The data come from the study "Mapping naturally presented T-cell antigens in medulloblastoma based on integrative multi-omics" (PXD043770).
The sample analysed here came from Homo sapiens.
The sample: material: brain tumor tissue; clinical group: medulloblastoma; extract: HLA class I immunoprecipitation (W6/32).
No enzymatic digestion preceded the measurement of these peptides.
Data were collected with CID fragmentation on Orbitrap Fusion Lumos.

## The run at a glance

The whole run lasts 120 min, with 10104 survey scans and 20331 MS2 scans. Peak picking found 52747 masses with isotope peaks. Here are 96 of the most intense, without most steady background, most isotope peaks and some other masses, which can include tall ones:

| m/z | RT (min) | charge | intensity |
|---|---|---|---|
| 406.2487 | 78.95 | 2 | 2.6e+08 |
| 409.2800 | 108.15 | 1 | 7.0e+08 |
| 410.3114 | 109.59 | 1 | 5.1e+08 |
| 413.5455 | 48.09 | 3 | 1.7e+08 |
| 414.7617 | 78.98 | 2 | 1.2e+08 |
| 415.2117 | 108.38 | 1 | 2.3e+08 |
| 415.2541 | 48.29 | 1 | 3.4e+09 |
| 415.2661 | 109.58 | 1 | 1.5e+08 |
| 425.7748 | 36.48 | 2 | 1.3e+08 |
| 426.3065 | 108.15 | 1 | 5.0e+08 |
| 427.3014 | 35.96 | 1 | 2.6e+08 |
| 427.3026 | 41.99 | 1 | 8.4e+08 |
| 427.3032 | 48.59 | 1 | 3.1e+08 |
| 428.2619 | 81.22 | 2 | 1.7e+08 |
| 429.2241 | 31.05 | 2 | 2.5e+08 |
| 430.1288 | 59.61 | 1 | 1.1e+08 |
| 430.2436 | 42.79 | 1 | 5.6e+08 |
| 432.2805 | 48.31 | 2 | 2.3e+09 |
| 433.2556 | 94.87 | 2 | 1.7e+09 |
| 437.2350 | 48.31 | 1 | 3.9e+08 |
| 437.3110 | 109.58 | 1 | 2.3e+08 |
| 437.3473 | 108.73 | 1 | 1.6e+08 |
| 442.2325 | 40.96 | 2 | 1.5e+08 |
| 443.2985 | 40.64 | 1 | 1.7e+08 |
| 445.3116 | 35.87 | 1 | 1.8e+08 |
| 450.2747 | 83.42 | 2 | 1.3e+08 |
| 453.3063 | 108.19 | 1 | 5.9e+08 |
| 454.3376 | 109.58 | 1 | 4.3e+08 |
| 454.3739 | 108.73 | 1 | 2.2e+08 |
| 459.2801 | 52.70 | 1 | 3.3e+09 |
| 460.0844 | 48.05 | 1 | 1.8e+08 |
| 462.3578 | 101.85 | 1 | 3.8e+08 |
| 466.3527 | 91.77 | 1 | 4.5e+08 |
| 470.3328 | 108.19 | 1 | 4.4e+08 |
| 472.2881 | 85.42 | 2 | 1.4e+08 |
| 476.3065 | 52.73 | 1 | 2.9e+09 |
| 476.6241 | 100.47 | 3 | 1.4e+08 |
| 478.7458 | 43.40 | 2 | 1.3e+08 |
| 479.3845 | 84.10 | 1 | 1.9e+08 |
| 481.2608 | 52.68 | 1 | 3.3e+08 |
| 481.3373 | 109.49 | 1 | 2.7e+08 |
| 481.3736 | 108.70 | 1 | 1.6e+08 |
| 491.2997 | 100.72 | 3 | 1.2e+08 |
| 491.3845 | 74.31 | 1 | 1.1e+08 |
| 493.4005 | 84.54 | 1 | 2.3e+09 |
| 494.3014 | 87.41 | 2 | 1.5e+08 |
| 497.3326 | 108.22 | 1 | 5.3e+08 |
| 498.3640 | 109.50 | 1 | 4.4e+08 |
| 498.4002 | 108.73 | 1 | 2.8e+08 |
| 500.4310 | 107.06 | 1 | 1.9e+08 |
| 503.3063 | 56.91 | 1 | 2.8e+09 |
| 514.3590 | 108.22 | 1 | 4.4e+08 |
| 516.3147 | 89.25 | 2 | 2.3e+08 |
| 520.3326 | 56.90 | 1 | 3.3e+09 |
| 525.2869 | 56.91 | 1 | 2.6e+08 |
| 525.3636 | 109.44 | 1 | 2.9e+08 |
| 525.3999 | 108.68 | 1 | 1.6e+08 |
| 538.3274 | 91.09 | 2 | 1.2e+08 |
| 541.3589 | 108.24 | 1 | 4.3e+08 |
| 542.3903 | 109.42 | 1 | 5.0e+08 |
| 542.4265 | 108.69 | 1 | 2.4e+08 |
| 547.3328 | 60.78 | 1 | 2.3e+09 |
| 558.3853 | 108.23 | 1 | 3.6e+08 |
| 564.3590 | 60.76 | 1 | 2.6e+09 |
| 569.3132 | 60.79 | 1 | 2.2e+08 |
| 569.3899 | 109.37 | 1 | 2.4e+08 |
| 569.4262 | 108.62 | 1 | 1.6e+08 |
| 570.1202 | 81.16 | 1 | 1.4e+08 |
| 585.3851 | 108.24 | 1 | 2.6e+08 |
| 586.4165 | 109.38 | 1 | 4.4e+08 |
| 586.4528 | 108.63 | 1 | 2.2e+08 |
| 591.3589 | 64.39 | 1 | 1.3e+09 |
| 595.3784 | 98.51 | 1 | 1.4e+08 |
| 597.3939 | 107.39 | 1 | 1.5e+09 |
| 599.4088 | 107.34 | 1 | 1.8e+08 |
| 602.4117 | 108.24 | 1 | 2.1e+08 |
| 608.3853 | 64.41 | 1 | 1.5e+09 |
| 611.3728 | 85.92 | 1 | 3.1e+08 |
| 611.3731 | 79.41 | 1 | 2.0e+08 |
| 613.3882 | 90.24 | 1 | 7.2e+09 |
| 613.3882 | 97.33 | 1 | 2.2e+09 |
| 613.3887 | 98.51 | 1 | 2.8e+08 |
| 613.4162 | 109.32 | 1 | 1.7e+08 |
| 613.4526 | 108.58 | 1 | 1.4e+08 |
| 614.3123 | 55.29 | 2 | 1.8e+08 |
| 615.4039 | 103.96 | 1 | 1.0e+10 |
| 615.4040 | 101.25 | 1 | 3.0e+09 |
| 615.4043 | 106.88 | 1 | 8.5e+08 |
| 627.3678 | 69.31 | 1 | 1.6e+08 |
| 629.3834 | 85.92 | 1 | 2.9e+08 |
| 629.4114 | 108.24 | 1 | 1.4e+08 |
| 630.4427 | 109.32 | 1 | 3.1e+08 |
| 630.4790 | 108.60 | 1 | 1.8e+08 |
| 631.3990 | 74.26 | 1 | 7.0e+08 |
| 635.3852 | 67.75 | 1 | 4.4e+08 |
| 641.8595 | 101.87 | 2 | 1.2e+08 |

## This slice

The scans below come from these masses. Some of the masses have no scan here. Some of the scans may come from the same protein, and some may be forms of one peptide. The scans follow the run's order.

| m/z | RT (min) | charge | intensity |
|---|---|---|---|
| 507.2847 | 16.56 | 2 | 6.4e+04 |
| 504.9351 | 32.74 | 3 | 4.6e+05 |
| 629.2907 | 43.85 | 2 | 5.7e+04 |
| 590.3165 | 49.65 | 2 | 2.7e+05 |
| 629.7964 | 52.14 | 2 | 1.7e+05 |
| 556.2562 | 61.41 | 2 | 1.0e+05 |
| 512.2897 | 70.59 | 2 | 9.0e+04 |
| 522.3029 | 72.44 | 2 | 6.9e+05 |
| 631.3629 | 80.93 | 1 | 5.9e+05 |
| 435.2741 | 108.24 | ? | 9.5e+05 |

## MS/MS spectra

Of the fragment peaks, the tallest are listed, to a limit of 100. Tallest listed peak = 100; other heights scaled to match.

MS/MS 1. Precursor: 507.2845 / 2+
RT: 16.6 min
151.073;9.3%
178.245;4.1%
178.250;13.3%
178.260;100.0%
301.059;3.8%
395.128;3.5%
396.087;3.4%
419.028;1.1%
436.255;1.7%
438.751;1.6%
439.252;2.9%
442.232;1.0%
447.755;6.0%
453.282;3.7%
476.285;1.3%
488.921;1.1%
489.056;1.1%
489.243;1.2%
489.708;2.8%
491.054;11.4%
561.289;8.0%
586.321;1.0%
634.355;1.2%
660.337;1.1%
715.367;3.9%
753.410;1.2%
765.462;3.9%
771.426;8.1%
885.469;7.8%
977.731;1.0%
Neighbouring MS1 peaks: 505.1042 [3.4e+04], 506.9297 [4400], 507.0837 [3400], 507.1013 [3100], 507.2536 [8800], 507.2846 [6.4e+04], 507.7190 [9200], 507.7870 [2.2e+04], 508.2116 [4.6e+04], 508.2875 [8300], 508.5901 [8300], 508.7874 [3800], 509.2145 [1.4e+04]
Identified fragments:
| m/z | ion |
|---|---|
| 561.29 | y5+ |
| 771.43 | y7+ +PL |
| 885.47 | y8+ +N |
| 453.28 | b4+ |
| 765.46 | b7+ +PSK |
| 447.76 | b8++ +E |
| 753.41 | y7-H2O+ |
| 436.26 | b4-NH3+ |
| 438.75 | b8-H2O++ |
Rank 1: KNPLPSKET, 99%
Protein: Thymosin beta-4 (TMSB4X, P62328)

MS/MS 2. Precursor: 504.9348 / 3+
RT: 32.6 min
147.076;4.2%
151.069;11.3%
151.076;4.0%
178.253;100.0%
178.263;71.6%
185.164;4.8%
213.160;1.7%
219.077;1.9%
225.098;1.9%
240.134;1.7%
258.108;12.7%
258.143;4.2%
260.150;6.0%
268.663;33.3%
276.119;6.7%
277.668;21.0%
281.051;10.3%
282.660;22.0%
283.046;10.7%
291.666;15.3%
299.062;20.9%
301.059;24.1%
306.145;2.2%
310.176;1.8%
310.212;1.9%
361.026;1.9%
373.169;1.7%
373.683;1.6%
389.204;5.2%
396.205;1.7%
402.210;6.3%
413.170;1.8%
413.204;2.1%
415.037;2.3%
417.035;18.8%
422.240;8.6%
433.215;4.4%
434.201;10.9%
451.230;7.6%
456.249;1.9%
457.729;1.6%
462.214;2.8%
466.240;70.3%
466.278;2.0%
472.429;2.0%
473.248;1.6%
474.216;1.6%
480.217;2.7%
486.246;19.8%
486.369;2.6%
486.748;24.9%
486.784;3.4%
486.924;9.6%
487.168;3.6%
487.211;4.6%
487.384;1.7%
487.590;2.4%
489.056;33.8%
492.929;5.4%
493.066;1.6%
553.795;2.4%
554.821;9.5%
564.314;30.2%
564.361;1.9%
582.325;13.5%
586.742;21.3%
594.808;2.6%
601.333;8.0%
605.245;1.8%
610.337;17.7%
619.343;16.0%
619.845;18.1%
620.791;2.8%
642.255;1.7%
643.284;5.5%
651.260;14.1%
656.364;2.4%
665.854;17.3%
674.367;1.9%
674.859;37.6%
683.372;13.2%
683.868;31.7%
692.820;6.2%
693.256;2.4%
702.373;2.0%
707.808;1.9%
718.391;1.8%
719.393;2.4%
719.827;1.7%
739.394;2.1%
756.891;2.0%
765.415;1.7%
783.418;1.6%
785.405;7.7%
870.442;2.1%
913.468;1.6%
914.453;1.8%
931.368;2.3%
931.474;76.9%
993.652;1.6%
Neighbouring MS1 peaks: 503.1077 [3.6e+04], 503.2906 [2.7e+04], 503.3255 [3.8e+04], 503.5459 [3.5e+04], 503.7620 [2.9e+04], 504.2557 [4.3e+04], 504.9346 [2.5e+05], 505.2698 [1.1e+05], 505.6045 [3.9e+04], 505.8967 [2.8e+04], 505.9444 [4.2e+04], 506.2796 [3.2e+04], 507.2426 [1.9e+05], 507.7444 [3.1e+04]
Identified fragments:
| m/z | ion |
|---|---|
| 147.08 | y1+ +Q |
| 276.12 | y2+ +E |
| 389.20 | y3+ +I |
| 931.47 | y8+ |
| 466.24 | y8++ |
| 258.14 | b2+ +EK |
| 582.33 | b5+ +NPL |
| 291.67 | b5++ |
| 619.34 | b11++ |
| 683.87 | b12++ +E |
| 258.11 | y2-H2O+ |
| 913.47 | y8-H2O+ |
| 914.45 | y8-NH3+ |
| 457.73 | y8-NH3++ |
| 683.37 | y12-H2O++ |
| 240.13 | b2-H2O+ |
| 451.23 | b4-H2O+ |
| 564.31 | b5-H2O+ |
| 282.66 | b5-H2O++ |
| 553.80 | b10-H2O++ |
| 610.34 | b11-H2O++ |
| 674.86 | b12-H2O++ |
| 422.24 | NPLP internal |
| 656.36 | PSKETI internal |
| 619.85 | b11++ iso1 |
Rank 1: EKNPLPSKETIEQ, 90%
Protein: Thymosin beta-4 (TMSB4X, P62328)

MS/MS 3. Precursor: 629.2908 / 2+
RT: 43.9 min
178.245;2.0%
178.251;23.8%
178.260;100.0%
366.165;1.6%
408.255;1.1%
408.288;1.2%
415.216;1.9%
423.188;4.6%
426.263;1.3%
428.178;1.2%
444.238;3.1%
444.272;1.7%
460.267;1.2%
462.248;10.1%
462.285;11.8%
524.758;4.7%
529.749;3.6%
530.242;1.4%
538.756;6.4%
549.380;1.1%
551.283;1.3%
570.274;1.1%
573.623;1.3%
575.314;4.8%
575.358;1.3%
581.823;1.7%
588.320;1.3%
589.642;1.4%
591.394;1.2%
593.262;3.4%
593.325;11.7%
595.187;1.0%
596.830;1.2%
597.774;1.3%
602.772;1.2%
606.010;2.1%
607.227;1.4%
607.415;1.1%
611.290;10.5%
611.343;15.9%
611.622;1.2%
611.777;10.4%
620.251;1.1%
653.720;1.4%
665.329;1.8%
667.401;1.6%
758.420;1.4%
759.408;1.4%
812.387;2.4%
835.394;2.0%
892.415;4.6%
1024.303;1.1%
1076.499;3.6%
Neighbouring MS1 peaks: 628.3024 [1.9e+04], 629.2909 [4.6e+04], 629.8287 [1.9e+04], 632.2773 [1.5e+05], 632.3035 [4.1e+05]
Identified fragments:
| m/z | ion |
|---|---|
| 366.17 | y3+ +PSY |
| 423.19 | y4+ +G |
| 551.28 | y5+ +K |
| 665.33 | y6+ +N |
| 812.39 | y7+ +F |
| 593.26 | b5+ |
| 835.39 | b7+ +NK |
| 892.42 | b8+ +G |
| 1076.50 | b10+ +PS |
| 538.76 | b10++ |
| 428.18 | b4-H2O+ |
| 529.75 | b10-H2O++ |
| 530.24 | b10-NH3++ |
Rank 1: [+42.0106]-SSTQFNKGPSY, 90%
Protein: Calponin-2 (CNN2, Q99439)

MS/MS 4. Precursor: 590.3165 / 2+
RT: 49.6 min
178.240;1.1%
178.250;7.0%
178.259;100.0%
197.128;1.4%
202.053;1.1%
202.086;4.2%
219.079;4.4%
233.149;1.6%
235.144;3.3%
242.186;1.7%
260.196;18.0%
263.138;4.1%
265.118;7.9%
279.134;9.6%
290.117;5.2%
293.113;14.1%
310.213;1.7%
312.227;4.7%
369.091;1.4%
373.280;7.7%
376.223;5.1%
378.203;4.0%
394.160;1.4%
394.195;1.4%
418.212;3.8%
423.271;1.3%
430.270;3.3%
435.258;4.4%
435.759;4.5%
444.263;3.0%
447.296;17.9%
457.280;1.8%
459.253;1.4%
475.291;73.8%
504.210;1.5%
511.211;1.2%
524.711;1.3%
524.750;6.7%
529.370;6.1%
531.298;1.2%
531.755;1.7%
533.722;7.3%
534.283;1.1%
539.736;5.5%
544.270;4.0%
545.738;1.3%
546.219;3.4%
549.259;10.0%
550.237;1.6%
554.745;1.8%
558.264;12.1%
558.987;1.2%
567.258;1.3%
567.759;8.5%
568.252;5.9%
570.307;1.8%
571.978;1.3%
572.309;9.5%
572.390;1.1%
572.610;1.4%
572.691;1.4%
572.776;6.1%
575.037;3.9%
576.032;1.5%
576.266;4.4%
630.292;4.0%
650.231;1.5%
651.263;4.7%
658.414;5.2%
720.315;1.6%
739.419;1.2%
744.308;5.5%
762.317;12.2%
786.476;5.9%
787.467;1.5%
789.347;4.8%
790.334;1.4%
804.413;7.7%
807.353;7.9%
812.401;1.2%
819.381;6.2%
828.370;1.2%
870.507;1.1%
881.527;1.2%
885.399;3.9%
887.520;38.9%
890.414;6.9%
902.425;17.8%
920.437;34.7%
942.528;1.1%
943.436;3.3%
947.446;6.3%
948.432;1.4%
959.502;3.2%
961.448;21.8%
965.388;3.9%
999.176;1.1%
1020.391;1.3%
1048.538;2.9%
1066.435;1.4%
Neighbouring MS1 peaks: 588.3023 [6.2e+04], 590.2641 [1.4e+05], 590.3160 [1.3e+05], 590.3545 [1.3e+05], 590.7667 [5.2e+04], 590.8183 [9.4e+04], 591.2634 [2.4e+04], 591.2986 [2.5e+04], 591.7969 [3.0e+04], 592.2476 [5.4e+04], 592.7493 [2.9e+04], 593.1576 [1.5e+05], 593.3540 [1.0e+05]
Identified fragments:
| m/z | ion |
|---|---|
| 260.20 | y2+ +KL |
| 373.28 | y3+ +I |
| 529.37 | y5+ +GV |
| 658.41 | y6+ +E |
| 786.48 | y7+ +Q |
| 887.52 | y8+ +T |
| 444.26 | y8++ |
| 293.11 | b2+ +YE |
| 394.16 | b3+ +T |
| 651.26 | b5+ +QE |
| 807.35 | b7+ +GV |
| 920.44 | b8+ +I |
| 1048.54 | b9+ +K |
| 242.19 | y2-H2O+ |
| 435.26 | y8-H2O++ |
| 504.21 | b4-H2O+ |
| 789.35 | b7-H2O+ |
| 902.43 | b8-H2O+ |
| 265.12 | a2+ |
| 435.76 | y8-H2O++ iso1 |
Rank 1: YETQEGVIKL, 99%
Protein: Cadherin-11 (CDH11, P55287)

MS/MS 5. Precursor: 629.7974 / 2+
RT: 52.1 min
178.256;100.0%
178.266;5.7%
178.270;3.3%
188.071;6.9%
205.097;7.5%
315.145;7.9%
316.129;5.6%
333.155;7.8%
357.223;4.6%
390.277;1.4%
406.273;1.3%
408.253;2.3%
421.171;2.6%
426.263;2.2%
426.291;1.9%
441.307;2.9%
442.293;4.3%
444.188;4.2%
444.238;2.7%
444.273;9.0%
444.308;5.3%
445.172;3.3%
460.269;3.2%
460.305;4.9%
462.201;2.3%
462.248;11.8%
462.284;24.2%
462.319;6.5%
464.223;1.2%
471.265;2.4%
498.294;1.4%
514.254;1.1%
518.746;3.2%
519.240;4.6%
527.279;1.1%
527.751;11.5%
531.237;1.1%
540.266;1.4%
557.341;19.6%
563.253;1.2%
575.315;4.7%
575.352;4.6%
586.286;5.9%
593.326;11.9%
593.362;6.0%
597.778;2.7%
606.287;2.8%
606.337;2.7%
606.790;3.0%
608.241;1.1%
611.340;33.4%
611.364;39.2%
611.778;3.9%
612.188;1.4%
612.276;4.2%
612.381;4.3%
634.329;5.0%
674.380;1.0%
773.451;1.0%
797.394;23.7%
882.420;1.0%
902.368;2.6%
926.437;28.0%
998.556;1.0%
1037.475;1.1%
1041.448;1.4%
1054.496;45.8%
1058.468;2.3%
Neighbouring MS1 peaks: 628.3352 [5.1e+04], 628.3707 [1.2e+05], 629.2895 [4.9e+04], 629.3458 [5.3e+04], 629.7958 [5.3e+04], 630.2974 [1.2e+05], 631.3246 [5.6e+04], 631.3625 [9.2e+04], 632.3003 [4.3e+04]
Identified fragments:
| m/z | ion |
|---|---|
| 205.10 | y1+ +W |
| 333.16 | y2+ +Q |
| 462.20 | y3+ +E |
| 902.37 | y6+ +NYY |
| 1058.47 | y7+ +R |
| 586.29 | y8++ +L |
| 357.22 | b3+ +SLR |
| 471.27 | b4+ +N |
| 634.33 | b5+ +Y |
| 797.39 | b6+ +Y |
| 926.44 | b7+ +E |
| 1054.50 | b8+ +Q |
| 527.75 | b8++ |
| 315.15 | y2-H2O+ |
| 316.13 | y2-NH3+ |
| 444.19 | y3-H2O+ |
| 445.17 | y3-NH3+ |
| 608.24 | y4-NH3+ |
| 1041.45 | y7-NH3+ |
| 1037.48 | b8-NH3+ |
| 518.75 | b8-H2O++ |
| 519.24 | b8-NH3++ |
| 606.34 | a5+ |
| 421.17 | YEQ internal |
Rank 1: SLRNYYEQW, 99%
Protein: Heterogeneous nuclear ribonucleoproteins A2/B1 (HNRNPA2B1, P22626)

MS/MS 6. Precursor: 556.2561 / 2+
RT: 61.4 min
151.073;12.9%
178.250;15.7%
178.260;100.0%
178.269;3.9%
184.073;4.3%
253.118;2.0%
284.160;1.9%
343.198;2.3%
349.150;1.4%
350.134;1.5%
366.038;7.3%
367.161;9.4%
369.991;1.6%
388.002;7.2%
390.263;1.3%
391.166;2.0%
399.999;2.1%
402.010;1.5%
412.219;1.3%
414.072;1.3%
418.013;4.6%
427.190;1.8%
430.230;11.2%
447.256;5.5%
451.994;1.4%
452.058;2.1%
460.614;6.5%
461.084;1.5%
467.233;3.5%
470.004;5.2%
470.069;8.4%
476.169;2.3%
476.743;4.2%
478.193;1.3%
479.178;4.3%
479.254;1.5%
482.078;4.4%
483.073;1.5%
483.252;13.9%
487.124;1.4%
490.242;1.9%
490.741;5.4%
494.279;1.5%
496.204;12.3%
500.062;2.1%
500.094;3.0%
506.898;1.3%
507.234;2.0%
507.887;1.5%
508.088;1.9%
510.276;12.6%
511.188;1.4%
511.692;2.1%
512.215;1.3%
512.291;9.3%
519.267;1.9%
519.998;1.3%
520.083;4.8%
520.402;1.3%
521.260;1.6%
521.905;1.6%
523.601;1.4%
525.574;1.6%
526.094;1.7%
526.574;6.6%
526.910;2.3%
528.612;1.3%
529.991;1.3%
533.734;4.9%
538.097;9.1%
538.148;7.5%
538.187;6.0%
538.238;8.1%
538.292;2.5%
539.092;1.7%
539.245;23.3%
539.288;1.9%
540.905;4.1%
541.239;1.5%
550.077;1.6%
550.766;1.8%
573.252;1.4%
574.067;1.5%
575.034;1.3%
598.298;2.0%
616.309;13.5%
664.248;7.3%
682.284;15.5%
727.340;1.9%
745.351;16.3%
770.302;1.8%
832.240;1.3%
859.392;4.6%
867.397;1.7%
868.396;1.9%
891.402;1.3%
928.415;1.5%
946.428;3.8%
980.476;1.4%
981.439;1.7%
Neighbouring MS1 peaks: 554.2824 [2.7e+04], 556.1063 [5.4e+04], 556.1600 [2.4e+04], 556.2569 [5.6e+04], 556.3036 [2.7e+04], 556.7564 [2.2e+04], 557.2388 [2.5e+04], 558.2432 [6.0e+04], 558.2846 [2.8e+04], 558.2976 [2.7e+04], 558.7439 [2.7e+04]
Identified fragments:
| m/z | ion |
|---|---|
| 253.12 | y2+ +SF |
| 367.16 | y3+ +N |
| 496.20 | y4+ +E |
| 682.28 | y5+ +W |
| 430.23 | b4+ |
| 616.31 | b5+ +W |
| 745.35 | b6+ +E |
| 859.39 | b7+ +N |
| 946.43 | b8+ +S |
| 349.15 | y3-H2O+ |
| 350.13 | y3-NH3+ |
| 478.19 | y4-H2O+ |
| 479.18 | y4-NH3+ |
| 891.40 | y7-H2O+ |
| 284.16 | b3-H2O+ |
| 412.22 | b4-H2O+ |
| 598.30 | b5-H2O+ |
| 727.34 | b6-H2O+ |
| 928.42 | b8-H2O+ |
Rank 1: TTVQWENSF, 99%
Protein: Pre-mRNA-processing-splicing factor 8 (PRPF8, Q6P2Q9)

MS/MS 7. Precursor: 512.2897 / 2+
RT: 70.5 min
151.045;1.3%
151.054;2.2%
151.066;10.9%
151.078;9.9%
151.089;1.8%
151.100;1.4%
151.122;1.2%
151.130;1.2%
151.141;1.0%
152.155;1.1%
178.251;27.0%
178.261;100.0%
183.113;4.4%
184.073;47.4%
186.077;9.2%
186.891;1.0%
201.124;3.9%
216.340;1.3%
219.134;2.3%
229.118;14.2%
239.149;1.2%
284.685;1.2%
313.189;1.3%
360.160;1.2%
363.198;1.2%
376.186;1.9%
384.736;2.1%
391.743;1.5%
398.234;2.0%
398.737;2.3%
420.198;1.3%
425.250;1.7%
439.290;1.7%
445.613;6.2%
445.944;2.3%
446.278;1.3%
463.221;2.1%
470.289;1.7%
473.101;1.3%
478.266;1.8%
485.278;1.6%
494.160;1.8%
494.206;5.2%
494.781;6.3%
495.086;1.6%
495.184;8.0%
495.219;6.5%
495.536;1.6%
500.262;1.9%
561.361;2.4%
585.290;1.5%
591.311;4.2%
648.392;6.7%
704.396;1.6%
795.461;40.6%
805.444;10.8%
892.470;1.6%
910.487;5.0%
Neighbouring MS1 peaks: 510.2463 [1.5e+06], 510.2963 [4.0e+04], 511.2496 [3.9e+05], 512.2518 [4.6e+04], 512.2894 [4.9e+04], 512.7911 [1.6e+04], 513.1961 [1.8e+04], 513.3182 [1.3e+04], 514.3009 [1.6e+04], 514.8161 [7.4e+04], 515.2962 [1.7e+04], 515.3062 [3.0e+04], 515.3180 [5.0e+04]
Identified fragments:
| m/z | ion |
|---|---|
| 219.13 | y2+ +SL |
| 561.36 | y5+ +KLT |
| 648.39 | y6+ +S |
| 795.46 | y7+ +F |
| 398.23 | y7++ |
| 910.49 | y8+ +D |
| 229.12 | b2+ +ID |
| 376.19 | b3+ +F |
| 463.22 | b4+ +S |
| 591.31 | b5+ +K |
| 704.40 | b6+ +L |
| 805.44 | b7+ +T |
| 892.47 | b8+ +S |
| 201.12 | a2+ |
Rank 1: IDFSKLTSL, 99%
Protein: Polypyrimidine tract-binding protein 3 (PTBP3, O95758) (or a close relative)

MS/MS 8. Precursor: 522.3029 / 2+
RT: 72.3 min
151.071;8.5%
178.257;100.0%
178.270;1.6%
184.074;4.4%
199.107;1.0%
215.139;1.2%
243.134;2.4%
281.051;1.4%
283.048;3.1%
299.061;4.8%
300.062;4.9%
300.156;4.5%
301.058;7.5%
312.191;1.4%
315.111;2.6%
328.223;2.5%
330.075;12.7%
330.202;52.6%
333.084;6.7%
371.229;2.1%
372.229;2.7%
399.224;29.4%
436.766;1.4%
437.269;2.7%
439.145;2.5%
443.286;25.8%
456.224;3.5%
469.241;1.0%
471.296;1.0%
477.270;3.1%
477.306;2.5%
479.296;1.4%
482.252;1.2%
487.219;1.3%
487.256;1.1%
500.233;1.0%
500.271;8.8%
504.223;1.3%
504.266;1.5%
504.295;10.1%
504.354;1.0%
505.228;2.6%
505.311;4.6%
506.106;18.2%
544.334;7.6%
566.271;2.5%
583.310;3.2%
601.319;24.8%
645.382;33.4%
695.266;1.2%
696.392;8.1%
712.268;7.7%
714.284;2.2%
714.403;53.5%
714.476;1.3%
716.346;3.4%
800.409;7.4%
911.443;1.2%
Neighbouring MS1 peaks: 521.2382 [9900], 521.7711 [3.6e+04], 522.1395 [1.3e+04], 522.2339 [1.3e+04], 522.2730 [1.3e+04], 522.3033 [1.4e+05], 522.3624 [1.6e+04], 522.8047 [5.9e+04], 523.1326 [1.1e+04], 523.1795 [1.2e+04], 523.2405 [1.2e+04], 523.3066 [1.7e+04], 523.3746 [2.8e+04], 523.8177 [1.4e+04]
Identified fragments:
| m/z | ion |
|---|---|
| 330.20 | y3+ +PTI |
| 443.29 | y4+ +I |
| 544.33 | y5+ +T |
| 645.38 | y6+ +T |
| 300.16 | b3+ +GEI |
| 399.22 | b4+ +V |
| 500.27 | b5+ +T |
| 601.32 | b6+ +T |
| 714.40 | b7+ +I |
| 215.14 | y2-H2O+ |
| 312.19 | y3-H2O+ |
| 583.31 | b6-H2O+ |
| 696.39 | b7-H2O+ |
| 371.23 | a4+ |
| 199.11 | PT internal |
| 243.13 | EI internal |
Rank 1: GEIVTTIPTI, 99%
Protein: ADP-ribosylation factor 1 (ARF1, P84077) (or a close relative)

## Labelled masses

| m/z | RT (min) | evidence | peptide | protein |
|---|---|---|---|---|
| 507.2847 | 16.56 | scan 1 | KNPLPSKET | TMSB4X |
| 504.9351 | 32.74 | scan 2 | EKNPLPSKETIEQ | TMSB4X |
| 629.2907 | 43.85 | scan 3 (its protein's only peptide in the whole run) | [+42.0106]-SSTQFNKGPSY | CNN2 (rests on one peptide) |
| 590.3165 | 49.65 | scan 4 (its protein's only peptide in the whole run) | YETQEGVIKL | CDH11 (rests on one peptide) |
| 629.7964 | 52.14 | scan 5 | SLRNYYEQW | HNRNPA2B1 |
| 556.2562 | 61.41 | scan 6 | TTVQWENSF | PRPF8 |
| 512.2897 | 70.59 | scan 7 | IDFSKLTSL | PTBP3 (or a close relative) |
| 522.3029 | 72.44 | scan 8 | GEIVTTIPTI | ARF1 (or a close relative) |
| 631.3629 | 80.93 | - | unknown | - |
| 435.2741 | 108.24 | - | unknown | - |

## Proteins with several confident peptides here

- Scans 1 and 2: 2 peptides of Thymosin beta-4 (TMSB4X, P62328). These scans cover residues 25-37 of its 44 residues.